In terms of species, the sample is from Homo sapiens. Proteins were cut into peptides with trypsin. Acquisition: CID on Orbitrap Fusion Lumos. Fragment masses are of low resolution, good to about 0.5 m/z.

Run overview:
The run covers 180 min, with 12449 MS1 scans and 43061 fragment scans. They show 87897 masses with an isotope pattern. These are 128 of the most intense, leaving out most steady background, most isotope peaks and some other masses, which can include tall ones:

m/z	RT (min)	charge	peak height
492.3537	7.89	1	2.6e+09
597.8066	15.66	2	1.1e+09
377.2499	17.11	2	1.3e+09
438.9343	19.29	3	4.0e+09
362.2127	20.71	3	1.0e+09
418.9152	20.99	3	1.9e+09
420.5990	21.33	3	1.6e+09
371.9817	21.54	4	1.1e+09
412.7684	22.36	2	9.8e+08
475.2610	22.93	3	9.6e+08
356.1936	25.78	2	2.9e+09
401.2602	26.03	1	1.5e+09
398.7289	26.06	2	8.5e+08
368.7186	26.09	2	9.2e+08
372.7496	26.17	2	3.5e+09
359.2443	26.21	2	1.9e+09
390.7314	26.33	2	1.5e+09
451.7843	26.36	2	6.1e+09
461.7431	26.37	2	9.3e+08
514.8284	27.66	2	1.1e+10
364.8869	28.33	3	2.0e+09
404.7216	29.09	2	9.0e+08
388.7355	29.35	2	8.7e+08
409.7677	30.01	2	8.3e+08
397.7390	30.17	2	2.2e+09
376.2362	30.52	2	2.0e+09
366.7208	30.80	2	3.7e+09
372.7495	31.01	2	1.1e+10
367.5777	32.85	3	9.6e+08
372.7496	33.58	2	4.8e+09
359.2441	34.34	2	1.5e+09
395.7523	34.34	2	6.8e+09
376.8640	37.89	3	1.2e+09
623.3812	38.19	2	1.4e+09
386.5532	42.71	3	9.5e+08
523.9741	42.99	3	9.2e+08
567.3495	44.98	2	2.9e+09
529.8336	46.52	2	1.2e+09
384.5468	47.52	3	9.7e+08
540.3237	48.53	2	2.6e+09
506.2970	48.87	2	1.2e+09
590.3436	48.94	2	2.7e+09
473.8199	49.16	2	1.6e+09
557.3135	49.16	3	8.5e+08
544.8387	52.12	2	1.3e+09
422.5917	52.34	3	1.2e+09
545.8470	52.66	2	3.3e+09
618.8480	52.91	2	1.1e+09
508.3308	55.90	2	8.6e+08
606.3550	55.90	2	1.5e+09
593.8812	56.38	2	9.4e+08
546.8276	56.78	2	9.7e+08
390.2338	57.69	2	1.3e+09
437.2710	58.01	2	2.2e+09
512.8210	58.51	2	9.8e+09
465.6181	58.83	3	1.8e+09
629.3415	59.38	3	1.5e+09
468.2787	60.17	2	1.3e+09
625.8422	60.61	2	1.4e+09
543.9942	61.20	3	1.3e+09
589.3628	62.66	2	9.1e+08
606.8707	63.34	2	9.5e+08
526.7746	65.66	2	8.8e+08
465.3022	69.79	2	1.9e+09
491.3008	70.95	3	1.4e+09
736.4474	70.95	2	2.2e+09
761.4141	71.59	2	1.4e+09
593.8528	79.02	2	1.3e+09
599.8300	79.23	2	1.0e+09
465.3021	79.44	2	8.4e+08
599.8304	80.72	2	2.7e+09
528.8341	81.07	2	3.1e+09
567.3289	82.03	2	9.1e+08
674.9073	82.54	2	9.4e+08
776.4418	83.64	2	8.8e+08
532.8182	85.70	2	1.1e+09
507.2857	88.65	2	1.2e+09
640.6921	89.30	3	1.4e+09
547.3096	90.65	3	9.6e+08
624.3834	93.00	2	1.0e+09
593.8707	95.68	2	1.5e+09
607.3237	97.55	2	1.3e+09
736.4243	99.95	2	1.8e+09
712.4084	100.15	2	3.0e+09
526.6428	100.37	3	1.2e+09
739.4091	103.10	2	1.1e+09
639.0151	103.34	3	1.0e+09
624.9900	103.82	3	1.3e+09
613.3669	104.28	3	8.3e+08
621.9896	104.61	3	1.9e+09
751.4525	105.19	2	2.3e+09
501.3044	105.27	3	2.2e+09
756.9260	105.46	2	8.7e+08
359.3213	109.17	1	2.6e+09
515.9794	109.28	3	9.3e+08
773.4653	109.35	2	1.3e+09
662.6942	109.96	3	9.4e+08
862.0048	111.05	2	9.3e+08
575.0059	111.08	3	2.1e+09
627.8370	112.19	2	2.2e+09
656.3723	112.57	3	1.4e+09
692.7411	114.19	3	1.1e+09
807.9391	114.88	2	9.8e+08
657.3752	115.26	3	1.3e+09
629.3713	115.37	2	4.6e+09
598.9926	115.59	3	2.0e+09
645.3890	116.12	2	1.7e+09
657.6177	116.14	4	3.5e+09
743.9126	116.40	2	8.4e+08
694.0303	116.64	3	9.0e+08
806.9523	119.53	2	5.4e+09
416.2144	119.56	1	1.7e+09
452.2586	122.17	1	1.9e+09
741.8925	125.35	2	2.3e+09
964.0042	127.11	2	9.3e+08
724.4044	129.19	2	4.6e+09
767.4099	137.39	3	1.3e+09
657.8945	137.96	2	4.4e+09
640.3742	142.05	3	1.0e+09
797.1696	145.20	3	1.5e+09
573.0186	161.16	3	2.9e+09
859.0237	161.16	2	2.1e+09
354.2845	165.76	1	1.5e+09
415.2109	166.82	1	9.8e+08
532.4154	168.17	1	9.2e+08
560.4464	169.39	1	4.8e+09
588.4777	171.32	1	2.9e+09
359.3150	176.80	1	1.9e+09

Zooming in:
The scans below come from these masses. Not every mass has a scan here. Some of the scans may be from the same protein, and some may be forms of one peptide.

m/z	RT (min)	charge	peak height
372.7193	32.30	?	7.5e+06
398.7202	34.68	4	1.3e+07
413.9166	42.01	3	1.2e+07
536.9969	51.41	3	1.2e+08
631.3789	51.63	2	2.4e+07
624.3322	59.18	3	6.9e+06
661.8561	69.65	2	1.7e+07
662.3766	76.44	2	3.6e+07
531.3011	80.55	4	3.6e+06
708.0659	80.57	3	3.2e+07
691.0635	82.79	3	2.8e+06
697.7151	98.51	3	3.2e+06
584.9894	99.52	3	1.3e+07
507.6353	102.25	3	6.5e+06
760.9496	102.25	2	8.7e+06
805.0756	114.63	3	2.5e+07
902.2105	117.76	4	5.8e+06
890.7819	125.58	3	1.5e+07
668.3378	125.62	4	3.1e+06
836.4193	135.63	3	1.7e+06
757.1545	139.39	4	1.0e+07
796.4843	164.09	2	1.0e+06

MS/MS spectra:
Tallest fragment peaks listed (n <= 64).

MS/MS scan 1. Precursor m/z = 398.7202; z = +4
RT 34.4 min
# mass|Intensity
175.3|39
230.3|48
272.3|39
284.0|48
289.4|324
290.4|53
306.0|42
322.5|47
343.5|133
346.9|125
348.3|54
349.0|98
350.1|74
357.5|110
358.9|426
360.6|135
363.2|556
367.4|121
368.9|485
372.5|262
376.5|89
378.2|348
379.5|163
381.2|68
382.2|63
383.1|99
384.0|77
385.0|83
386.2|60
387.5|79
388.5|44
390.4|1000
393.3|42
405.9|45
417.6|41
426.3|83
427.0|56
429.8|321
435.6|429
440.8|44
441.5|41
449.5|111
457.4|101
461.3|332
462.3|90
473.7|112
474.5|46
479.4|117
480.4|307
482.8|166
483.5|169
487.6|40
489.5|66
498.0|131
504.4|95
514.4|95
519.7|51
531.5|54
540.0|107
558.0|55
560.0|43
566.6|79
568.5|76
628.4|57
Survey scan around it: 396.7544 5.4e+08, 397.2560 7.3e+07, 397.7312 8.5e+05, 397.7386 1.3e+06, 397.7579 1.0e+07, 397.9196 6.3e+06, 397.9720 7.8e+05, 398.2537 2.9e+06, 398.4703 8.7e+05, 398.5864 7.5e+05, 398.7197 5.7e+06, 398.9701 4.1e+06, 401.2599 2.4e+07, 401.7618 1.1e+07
What it could be:
#1 [TMT6plex]-LNGNLRPHGDNR | probable, 95%
Source protein: Transcriptional repressor p66-beta (GATAD2B, Q8WXI9)
What each peak is:
  435.6 b10(3+)
  378.2 b8(3+)
  461.3 y4
  289.4 y2
  482.8 y8(2+)
  379.5 y10(3+)
  360.6 y9(3+)
  343.5 b1
  498.0 b7(2+)
  449.5 b6(2+)
  540.0 y9(2+)
  457.4 b2
  514.4 b3
  462.3 y4 iso1
  426.3 y7(2+)
  568.5 y10(2+)
  628.4 b4
  175.3 y1

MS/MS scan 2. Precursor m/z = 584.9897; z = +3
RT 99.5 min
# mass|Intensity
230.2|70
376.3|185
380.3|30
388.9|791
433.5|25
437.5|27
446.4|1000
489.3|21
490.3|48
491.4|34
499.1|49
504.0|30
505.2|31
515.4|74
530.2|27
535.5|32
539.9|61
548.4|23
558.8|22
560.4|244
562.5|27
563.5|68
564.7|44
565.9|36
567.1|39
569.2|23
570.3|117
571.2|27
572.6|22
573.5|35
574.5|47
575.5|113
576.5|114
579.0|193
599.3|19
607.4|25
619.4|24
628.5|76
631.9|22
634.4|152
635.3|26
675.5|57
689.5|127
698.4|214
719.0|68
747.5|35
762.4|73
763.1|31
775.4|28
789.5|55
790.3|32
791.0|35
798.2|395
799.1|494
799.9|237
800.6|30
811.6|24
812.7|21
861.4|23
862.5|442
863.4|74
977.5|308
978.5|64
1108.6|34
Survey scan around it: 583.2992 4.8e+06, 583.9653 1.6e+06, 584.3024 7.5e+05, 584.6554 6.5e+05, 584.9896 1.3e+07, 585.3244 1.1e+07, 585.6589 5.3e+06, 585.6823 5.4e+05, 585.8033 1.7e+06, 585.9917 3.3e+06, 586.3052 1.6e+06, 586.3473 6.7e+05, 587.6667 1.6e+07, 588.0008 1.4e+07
What it could be:
#1 [TMT6plex]-SSTEIDDMLRK[TMT6plex] | secure, 99%
Source protein: Exocyst complex component 6 (EXOC6, Q8TAG9)
What each peak is:
  446.4 y5(2+)
  388.9 y4(2+)
  862.5 b6
  977.5 b7
  560.4 y7(2+)
  579.0 parent-H2O(3+)
  376.3 y1
  634.4 b4
  689.5 b10(2+)
  863.4 b6 iso1
  515.4 y2-NH3
  719.0 y10(2+)
  978.5 b7 iso1
  675.5 y9(2+)
  747.5 b5
  1108.6 b8
  505.2 b3
  504.0 y6(2+)
  635.3 b4 iso1
  489.3 b7(2+)

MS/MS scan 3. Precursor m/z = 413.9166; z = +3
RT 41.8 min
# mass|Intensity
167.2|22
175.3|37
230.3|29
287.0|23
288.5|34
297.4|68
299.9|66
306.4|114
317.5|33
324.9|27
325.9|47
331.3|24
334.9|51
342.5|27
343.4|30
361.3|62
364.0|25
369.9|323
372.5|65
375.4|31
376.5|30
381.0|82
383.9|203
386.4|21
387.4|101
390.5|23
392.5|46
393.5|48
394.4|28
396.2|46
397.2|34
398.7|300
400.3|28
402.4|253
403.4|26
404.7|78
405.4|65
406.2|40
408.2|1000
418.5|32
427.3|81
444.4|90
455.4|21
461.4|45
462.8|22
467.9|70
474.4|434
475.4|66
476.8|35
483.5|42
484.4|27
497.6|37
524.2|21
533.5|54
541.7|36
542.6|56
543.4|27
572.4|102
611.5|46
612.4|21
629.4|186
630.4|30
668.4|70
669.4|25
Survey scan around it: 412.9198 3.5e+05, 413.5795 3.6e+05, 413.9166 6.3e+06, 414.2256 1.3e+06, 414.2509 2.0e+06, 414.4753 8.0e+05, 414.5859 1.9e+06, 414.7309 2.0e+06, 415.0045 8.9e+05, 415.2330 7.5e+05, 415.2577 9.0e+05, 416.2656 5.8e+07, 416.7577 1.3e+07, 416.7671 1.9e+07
What it could be:
#1 [TMT6plex]-TLQGHSVIR | secure, 99%
Source protein: Transcriptional repressor p66-beta (GATAD2B, Q8WXI9)
What each peak is:
  408.2 parent-H2O(3+)
  474.4 y4
  398.7 y7(2+)
  383.9 b5(2+)
  629.4 b4
  306.4 y5(2+) or b4-H2O(2+)
  572.4 b3
  387.4 y3
  444.4 b2
  427.3 b6(2+)
  668.4 y6
  475.4 y4 iso1
  630.4 b4 iso1
  669.4 y6 iso1
  331.3 b1

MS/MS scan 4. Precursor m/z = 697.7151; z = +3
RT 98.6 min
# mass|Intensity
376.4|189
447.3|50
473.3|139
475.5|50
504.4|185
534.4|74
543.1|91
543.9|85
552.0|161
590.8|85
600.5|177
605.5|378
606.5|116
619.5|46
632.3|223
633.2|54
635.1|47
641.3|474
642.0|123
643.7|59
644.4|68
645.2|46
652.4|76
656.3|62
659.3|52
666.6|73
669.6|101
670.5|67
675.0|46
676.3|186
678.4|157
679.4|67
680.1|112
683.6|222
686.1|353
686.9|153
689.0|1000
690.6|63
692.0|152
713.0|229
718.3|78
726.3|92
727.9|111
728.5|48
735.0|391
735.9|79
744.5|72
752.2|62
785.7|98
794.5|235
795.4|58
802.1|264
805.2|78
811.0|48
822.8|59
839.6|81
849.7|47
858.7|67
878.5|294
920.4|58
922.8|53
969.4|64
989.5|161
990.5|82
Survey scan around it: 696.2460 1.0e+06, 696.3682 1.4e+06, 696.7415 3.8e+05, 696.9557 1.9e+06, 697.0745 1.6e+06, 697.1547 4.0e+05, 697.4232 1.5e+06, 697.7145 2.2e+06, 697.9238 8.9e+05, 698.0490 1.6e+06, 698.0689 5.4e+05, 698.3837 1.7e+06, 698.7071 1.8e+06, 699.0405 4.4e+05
What it could be:
#1 [TMT6plex]-GVQDSEGSPISSLTQK[TMT6plex] | probable, 90%
Source protein: Beta/gamma crystallin domain-containing protein 2 (CRYBG2, Q8N1P7)
What each peak is:
  735.0 b13-H2O(2+)
  605.5 y3
  794.5 b14(2+)
  376.4 y1
  504.4 y2
  600.5 b10(2+)
  989.5 b8
  552.0 y8(2+)
  678.4 b12-H2O(2+)
  692.0 parent-H2O(3+)
  606.5 y3 iso1
  785.7 b14-H2O(2+)
  990.5 b8 iso1

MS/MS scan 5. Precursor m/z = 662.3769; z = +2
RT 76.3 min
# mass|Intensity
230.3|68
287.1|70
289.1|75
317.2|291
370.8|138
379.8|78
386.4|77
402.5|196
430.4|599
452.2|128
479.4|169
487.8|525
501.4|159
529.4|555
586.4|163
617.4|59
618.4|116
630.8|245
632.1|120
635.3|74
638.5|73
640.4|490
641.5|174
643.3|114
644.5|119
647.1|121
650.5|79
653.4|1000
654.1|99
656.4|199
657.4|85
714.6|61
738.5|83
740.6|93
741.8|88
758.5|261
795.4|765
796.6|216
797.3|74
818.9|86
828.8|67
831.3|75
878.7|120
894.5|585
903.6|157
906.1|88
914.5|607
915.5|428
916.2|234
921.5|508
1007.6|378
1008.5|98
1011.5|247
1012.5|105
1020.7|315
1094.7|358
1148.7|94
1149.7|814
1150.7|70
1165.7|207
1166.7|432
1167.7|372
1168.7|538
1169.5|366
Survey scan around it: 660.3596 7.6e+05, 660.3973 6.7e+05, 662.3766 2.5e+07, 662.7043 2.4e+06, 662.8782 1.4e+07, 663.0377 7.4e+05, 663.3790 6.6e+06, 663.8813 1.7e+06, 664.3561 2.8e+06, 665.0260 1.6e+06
What it could be:
#1 [TMT6plex]-SLVGATYVER | secure, 99%
Source protein: Threonine synthase-like 1 (THNSL1, Q8IYQ7)
What each peak is:
  653.4 parent-H2O(2+)
  1149.7 b9
  795.4 y7
  430.4 b2
  894.5 y8
  529.4 b3
  921.5 b7
  1007.6 y9
  1020.7 b8
  317.2 b1
  758.5 b6
  796.6 y7 iso1
  402.5 a2
  586.4 b4
  501.4 a3
  903.6 b7-H2O
  1008.5 y9 iso1
  738.5 y6
  650.5 y5-NH3
  386.4 y3-NH3
  289.1 a1
  287.1 y2-NH3
  1150.7 b9 iso1

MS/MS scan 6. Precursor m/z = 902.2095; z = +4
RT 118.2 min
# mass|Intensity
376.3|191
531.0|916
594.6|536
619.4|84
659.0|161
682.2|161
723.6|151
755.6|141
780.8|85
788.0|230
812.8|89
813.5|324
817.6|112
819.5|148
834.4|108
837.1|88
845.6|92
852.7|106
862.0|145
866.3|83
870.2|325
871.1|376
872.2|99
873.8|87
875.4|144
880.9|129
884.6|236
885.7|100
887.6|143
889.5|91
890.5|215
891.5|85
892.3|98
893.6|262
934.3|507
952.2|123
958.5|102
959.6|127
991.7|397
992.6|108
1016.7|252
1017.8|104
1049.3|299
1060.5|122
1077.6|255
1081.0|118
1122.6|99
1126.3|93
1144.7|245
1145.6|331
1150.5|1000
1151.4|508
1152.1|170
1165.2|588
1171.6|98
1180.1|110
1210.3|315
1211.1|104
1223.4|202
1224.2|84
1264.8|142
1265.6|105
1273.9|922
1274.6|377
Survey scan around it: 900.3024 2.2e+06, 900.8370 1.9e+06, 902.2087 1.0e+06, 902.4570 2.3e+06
What it could be:
#1 [TMT6plex]-FK[TMT6plex]GPGDTSNFDDYEEEEIRVSINEK[TMT6plex] | secure, 99%
Source protein: cAMP-dependent protein kinase catalytic subunit alpha (PRKACA, P17612)
What each peak is:
  1273.9 y19(2+)
  531.0 b6(2+)
  594.6 y8(2+)
  934.3 y13(2+)
  991.7 y14(2+)
  1145.6 b16(2+)
  870.2 b12(2+)
  1210.3 b17(2+)
  1049.3 y15(2+)
  1016.7 b14(2+)
  1144.7 b7-NH3
  788.0 y11(2+)
  1223.4 y18(2+)
  376.3 y1
  659.0 y9(2+)
  723.6 y10(2+)
  819.5 y5
  755.6 b10(2+)
  952.2 b13(2+)
  1060.5 b6
  1081.0 b15(2+)
  852.7 y12(2+)
  1122.6 y16(2+)
  812.8 b11(2+)
  619.4 y3

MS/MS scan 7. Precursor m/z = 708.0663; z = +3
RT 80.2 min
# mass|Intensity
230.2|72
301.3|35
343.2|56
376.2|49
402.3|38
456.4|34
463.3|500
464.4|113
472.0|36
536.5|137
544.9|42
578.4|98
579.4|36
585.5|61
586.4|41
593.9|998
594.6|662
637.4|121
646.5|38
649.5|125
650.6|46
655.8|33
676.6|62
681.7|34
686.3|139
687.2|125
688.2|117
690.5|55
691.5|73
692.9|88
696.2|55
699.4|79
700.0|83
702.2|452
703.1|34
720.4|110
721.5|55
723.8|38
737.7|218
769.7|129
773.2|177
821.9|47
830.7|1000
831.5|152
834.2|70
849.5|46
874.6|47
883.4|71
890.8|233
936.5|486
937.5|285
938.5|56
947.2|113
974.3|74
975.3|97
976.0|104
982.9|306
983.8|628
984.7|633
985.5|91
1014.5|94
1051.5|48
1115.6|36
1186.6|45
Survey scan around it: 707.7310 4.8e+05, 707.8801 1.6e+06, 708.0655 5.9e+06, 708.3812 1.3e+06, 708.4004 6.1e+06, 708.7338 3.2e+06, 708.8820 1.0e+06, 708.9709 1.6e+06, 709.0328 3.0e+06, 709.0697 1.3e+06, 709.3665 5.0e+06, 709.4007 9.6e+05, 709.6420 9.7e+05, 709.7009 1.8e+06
What it could be:
#1 [TMT6plex]-LLEK[TMT6plex]EDSEAADSK[TMT6plex] | secure, 99%
Source protein: Beta/gamma crystallin domain-containing protein 1 (CRYBG1, Q9Y4K1)
What each peak is:
  830.7 b11(2+)
  593.9 b6(2+)
  463.3 y2
  936.5 y7
  937.5 y7 iso1
  890.8 y12(2+)
  737.7 b9(2+)
  773.2 b10(2+)
  536.5 b5(2+)
  769.7 y10(2+)
  649.5 y4
  637.4 b7(2+)
  464.4 y2 iso1
  720.4 y5
  578.4 y3
  692.9 b8-H2O(2+)
  834.2 y11(2+)
  585.5 b3
  343.2 b1
  721.5 y5 iso1
  376.2 y1
  1051.5 y8
  849.5 y6
  650.6 y4 iso1
  1186.6 b6
  472.0 b4(2+)
  579.4 y3 iso1
  456.4 b2

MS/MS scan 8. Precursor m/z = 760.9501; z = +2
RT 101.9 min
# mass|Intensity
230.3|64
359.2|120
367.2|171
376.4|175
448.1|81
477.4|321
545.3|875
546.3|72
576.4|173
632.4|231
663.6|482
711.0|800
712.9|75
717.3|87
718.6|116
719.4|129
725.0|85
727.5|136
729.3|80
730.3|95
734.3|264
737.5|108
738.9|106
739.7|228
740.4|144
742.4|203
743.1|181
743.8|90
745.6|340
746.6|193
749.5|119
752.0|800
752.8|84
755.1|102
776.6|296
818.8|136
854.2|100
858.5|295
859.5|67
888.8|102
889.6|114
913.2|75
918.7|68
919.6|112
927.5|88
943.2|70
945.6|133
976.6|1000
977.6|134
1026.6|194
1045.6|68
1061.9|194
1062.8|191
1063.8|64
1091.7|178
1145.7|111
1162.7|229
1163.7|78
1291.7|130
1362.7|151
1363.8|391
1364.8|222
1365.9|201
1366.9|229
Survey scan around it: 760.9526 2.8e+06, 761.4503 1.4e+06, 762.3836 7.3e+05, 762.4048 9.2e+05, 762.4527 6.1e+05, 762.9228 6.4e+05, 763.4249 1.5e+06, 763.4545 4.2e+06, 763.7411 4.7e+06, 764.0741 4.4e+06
What it could be:
#1 [TMT6plex]-EADSLLSVTK[TMT6plex] | secure, 99%
Source protein: Melanoregulin (MREG, Q8N565)
What each peak is:
  976.6 y7
  545.3 b3
  752.0 parent-H2O(2+)
  663.6 y4
  745.6 b5
  477.4 y2
  776.6 y5
  858.5 b6
  632.4 b4
  1162.7 y9
  1026.6 b8-H2O
  746.6 b5 iso1
  1091.7 y8
  376.4 y1
  576.4 y3
  727.5 b5-H2O
  977.6 y7 iso1
  945.6 b7
  359.2 b1
  889.6 y6
  1145.7 b9
  927.5 b7-H2O
  1163.7 y9 iso1
  859.5 b6 iso1

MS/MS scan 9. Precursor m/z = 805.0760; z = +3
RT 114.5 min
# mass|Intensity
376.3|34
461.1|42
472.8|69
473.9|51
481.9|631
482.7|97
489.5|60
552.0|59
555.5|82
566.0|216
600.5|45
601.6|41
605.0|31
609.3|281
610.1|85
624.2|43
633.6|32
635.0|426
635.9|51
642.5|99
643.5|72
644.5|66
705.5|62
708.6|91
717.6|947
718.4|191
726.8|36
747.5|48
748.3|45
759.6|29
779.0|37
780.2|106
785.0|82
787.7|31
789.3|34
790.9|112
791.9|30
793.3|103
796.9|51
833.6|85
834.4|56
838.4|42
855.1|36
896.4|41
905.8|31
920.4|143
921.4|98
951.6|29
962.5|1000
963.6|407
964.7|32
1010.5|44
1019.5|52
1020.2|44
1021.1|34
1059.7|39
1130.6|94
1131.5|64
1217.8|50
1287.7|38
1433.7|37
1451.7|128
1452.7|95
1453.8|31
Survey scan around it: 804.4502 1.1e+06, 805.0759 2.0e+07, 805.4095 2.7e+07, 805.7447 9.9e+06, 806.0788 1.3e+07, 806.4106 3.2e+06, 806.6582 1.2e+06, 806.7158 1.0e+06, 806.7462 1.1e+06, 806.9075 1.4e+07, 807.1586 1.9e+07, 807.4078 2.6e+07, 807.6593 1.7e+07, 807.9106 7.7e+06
What it could be:
#1 [TMT6plex]-DTC[Carbamidomethyl]VQSPISSFPC[Carbamidomethyl]TDLK[TMT6plex] | secure, 99%
Source protein: Beta/gamma crystallin domain-containing protein 1 (CRYBG1, Q9Y4K1)
What each peak is:
  962.5 y6
  717.6 b11-H2O(2+)
  481.9 y6(2+)
  963.6 y6 iso1
  609.3 b9(2+)
  566.0 b8(2+)
  920.4 b6
  1451.7 b11
  790.9 y12(2+)
  642.5 y9(2+)
  921.4 b6 iso1
  1452.7 b11 iso1
  1130.6 b8
  833.6 b5
  555.5 y7(2+)
  1131.5 b8 iso1
  489.5 y2
  834.4 b5 iso1
  1019.5 b16(2+)
  1217.8 b9
  747.5 y11(2+)
  600.5 b9-H2O(2+)
  1010.5 b16-H2O(2+)
  1287.7 b10-NH3
  1433.7 b11-H2O
  376.3 y1

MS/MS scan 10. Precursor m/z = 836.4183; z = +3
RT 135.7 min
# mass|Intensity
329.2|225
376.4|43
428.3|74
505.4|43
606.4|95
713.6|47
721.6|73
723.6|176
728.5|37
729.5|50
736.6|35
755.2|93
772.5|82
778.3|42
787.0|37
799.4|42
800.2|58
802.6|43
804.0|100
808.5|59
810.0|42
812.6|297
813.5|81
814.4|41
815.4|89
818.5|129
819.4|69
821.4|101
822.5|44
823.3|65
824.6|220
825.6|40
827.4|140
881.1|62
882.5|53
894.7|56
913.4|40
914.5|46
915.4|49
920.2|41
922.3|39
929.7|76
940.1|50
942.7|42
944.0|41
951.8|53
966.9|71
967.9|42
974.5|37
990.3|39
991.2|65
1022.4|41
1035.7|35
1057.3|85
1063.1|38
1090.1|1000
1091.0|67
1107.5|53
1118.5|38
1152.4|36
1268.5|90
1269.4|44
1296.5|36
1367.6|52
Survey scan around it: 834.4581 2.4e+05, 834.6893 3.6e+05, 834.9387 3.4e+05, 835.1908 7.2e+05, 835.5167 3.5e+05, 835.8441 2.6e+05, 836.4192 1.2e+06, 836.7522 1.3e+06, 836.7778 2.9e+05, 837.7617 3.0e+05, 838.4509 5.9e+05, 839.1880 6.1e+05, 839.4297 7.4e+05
What it could be:
#1 [TMT6plex]-LEALGVPDGATFC[Carbamidomethyl]EDFQVPGR | probable, 90%
Source protein: TIR domain-containing adapter molecule 1 (TICAM1, Q8IUC6)
What each peak is:
  1090.1 b18(2+)
  812.6 b6
  329.2 y3
  818.5 y7
  813.5 b6 iso1
  428.3 y4
  819.4 y7 iso1
  1107.5 y9
  713.6 b5

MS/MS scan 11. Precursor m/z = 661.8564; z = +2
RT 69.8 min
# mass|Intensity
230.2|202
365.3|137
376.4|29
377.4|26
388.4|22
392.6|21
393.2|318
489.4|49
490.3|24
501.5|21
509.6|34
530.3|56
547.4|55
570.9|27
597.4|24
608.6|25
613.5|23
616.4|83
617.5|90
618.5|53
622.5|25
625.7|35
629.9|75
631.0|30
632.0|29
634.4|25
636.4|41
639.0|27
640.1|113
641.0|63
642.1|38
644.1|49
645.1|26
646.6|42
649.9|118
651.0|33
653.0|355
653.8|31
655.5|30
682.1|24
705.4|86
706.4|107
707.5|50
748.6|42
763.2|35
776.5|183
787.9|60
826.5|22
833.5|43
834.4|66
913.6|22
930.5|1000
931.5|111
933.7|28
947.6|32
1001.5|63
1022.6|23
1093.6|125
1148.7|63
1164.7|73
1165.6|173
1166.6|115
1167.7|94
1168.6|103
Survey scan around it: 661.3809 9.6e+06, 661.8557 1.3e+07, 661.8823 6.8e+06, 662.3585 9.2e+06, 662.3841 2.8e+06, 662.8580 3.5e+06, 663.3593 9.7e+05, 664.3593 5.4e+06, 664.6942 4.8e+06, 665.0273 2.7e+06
What it could be:
#1 [TMT6plex]-YPTNAPGAFR | secure, 99%
Source protein: Synaptopodin (SYNPO, Q8N3V7)
What each peak is:
  930.5 y9
  653.0 parent-H2O(2+)
  393.2 y3 or b1
  776.5 b5
  365.3 a1
  931.5 y9 iso1
  705.4 b4
  1148.7 b9
  1001.5 b8
  530.3 y5-NH3
  547.4 y5
  833.5 y8
  490.3 b2

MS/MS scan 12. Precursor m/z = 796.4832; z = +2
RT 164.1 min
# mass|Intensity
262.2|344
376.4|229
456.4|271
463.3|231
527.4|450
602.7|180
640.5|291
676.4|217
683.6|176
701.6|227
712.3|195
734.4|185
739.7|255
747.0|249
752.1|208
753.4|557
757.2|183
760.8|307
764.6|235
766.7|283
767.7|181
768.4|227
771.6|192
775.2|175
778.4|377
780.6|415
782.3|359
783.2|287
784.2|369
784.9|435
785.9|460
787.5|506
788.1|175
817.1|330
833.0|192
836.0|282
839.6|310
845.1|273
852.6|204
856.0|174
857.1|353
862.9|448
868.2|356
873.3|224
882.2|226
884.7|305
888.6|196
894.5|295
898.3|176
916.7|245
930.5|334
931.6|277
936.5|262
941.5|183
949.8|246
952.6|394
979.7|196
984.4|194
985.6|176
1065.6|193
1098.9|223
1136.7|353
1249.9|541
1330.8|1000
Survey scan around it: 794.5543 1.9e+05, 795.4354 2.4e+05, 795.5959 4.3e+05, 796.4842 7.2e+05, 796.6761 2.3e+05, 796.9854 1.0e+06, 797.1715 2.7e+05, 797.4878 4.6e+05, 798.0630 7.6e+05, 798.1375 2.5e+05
What it could be:
#1 [TMT6plex]-LLAILYSIVDSR | secure, 99%
Source protein: Origin recognition complex subunit 5 (ORC5, O43913)
What each peak is:
  1330.8 b10
  1249.9 y11
  787.5 parent-H2O(2+)
  527.4 b3
  952.6 y8
  1136.7 y10
  262.2 y2
  839.6 y7
  640.5 b4
  456.4 b2
  916.7 b6
  676.4 y6
  1065.6 y9

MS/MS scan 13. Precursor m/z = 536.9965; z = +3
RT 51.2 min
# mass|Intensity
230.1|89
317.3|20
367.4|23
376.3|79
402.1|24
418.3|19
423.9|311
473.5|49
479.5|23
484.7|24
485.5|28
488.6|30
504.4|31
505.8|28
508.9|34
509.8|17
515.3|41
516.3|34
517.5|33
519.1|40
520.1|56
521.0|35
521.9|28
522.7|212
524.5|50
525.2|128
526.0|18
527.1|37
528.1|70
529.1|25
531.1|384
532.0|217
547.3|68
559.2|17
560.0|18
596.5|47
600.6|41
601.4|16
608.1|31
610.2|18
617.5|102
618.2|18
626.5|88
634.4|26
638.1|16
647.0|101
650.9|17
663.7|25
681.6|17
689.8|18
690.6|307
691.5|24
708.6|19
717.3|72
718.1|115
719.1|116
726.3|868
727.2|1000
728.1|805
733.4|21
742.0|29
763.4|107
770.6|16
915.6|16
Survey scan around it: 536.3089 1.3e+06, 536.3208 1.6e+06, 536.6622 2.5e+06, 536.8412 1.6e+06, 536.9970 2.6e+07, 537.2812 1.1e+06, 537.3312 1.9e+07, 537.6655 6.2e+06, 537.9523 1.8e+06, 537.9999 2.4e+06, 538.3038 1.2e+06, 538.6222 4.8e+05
What it could be:
#1 [TMT6plex]-STESELK[TMT6plex]K[TMT6plex] | secure, 99%
Source protein: DNA repair protein RAD50 (RAD50, Q92878)
What each peak is:
  531.1 parent-H2O(3+)
  423.9 y3(2+)
  763.4 b5
  617.5 b7(2+)
  647.0 y7(2+)
  376.3 y1
  547.3 b3
  596.5 y6(2+)
  488.6 y4(2+)
  634.4 b4
  317.3 b1

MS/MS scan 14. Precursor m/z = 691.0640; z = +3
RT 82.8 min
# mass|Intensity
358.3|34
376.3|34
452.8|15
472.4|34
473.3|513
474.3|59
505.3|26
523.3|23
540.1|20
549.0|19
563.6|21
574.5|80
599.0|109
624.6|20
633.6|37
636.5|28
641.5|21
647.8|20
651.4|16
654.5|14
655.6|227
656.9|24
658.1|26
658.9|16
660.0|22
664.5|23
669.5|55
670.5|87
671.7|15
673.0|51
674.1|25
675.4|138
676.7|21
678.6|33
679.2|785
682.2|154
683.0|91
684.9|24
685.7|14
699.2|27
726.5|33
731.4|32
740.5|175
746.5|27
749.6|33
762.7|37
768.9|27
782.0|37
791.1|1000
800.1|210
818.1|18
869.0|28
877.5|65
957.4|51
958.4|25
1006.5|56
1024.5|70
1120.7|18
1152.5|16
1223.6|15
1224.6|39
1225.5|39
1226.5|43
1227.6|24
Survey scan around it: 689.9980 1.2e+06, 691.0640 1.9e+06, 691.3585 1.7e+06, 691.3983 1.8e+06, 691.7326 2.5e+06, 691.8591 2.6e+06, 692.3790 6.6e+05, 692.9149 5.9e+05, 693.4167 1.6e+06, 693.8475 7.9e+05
What it could be:
#1 [TMT6plex]-EVVQGSGAPAALSTTPK[TMT6plex] | probable, 90%
Source protein: Beta/gamma crystallin domain-containing protein 2 (CRYBG2, Q8N1P7)
What each peak is:
  791.1 b15-H2O(2+)
  473.3 y2
  655.6 b12(2+)
  800.1 b15(2+)
  740.5 b14-H2O(2+)
  675.4 y4
  599.0 b11(2+)
  574.5 y3
  474.3 y2 iso1
  957.4 b8
  762.7 y5
  376.3 y1
  358.3 y1-H2O
  958.4 b8 iso1

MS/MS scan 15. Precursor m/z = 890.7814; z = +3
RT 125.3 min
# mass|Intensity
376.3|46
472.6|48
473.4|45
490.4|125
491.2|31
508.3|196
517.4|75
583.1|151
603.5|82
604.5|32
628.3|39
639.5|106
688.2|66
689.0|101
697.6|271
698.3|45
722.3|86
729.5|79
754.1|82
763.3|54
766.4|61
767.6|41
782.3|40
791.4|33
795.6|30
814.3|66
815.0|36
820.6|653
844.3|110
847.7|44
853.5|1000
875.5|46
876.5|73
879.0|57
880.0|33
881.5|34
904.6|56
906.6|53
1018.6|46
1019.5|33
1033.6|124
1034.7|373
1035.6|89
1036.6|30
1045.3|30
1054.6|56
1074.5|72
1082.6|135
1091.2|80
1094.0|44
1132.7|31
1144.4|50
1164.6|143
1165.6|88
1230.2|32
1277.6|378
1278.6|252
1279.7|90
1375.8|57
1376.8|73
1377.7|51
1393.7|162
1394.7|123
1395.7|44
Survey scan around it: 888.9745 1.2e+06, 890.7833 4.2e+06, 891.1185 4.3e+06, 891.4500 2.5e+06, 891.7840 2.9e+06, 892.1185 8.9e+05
What it could be:
#1 [TMT6plex]-VGEC[Carbamidomethyl]EASAMLPLEC[Carbamidomethyl]QYLNK[TMT6plex] | secure, 99%
Source protein: Negative elongation factor A (NELFA, Q9H3P2)
What each peak is:
  1277.6 b10
  1034.7 b16(2+)
  697.6 y9(2+)
  1278.6 b10 iso1
  1393.7 y9
  583.1 b9(2+)
  1164.6 b9
  490.4 y2
  1033.6 b8
  1394.7 y9 iso1
  639.5 b10(2+)
  754.1 y10(2+)
  603.5 y3
  1091.2 b17(2+)
  1376.8 y9-NH3
  766.4 y4
  1054.6 y6
  1377.7 y9-NH3 iso1
  875.5 b6
  376.3 y1
  473.4 y2-NH3
  604.5 y3 iso1
  491.2 y2 iso1

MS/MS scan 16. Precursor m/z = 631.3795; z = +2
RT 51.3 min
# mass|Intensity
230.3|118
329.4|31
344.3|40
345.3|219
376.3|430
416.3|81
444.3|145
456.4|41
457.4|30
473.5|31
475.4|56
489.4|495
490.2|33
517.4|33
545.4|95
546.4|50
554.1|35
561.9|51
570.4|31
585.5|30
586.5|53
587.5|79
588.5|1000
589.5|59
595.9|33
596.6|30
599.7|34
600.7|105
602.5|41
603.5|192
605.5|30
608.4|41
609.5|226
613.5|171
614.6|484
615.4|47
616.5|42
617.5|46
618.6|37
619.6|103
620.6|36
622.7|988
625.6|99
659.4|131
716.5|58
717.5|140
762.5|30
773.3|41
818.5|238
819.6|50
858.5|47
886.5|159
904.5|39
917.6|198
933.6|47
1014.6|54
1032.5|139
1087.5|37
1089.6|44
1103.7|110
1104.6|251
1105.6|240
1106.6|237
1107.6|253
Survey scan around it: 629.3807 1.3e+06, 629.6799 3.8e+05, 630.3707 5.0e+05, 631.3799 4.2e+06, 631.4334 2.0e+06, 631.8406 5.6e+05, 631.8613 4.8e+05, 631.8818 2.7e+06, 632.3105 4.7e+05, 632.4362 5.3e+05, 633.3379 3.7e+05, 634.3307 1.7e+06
What it could be:
#1 [TMT6plex]-DVTNGGIK[TMT6plex] | secure, 99%
Source protein: Beta/gamma crystallin domain-containing protein 1 (CRYBG1, Q9Y4K1)
What each peak is:
  622.7 parent-H2O(2+)
  489.4 y2
  376.3 y1
  818.5 y6
  345.3 b1
  917.6 y7
  603.5 y4
  886.5 b7
  444.3 b2
  717.5 y5
  659.4 b4
  545.4 b3
  416.3 a2
  716.5 b5
  546.4 y3
  819.6 y6 iso1
  858.5 a7
  773.3 b6
  490.2 y2 iso1
  517.4 a3
  585.5 y4-H2O

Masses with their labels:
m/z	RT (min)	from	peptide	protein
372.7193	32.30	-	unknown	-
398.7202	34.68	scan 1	[TMT6plex]-LNGNLRPHGDNR	GATAD2B
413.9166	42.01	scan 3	[TMT6plex]-TLQGHSVIR	GATAD2B
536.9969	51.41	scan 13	[TMT6plex]-STESELK[TMT6plex]K[TMT6plex]	RAD50
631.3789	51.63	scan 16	[TMT6plex]-DVTNGGIK[TMT6plex]	CRYBG1
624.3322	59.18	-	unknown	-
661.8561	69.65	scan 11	[TMT6plex]-YPTNAPGAFR	SYNPO
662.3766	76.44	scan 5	[TMT6plex]-SLVGATYVER	THNSL1
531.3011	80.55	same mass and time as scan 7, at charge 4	[TMT6plex]-LLEK[TMT6plex]EDSEAADSK[TMT6plex]	CRYBG1
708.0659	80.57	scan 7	[TMT6plex]-LLEK[TMT6plex]EDSEAADSK[TMT6plex]	CRYBG1
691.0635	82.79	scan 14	[TMT6plex]-EVVQGSGAPAALSTTPK[TMT6plex]	CRYBG2
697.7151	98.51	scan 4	[TMT6plex]-GVQDSEGSPISSLTQK[TMT6plex]	CRYBG2
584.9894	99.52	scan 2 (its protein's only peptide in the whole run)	[TMT6plex]-SSTEIDDMLRK[TMT6plex]	EXOC6 (rests on one peptide)
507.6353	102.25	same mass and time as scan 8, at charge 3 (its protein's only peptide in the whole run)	[TMT6plex]-EADSLLSVTK[TMT6plex]	MREG (rests on one peptide)
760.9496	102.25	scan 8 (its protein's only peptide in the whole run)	[TMT6plex]-EADSLLSVTK[TMT6plex]	MREG (rests on one peptide)
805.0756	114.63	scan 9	[TMT6plex]-DTC[Carbamidomethyl]VQSPISSFPC[Carbamidomethyl]TDLK[TMT6plex]	CRYBG1
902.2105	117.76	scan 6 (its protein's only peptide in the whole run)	[TMT6plex]-FK[TMT6plex]GPGDTSNFDDYEEEEIRVSINEK[TMT6plex]	PRKACA (rests on one peptide)
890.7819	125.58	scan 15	[TMT6plex]-VGEC[Carbamidomethyl]EASAMLPLEC[Carbamidomethyl]QYLNK[TMT6plex]	NELFA
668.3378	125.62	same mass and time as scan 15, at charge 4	[TMT6plex]-VGEC[Carbamidomethyl]EASAMLPLEC[Carbamidomethyl]QYLNK[TMT6plex]	NELFA
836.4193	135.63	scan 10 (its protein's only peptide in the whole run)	[TMT6plex]-LEALGVPDGATFC[Carbamidomethyl]EDFQVPGR	TICAM1 (rests on one peptide)
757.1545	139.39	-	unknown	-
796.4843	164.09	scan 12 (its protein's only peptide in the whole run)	[TMT6plex]-LLAILYSIVDSR	ORC5 (rests on one peptide)

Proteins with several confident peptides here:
- Scans 1 and 3: 2 peptides of Transcriptional repressor p66-beta (GATAD2B, Q8WXI9). These scans cover residues 79-90 and 241-249 of its 593 residues.
- Scans 4 and 14: 2 peptides of Beta/gamma crystallin domain-containing protein 2 (CRYBG2, Q8N1P7). These scans cover residues 564-580 and 681-696 of its 1661 residues.
- Scans 7, 9 and 16: 3 peptides of Beta/gamma crystallin domain-containing protein 1 (CRYBG1, Q9Y4K1). These scans cover residues 812-824, 887-903 and 1226-1233 of its 2131 residues.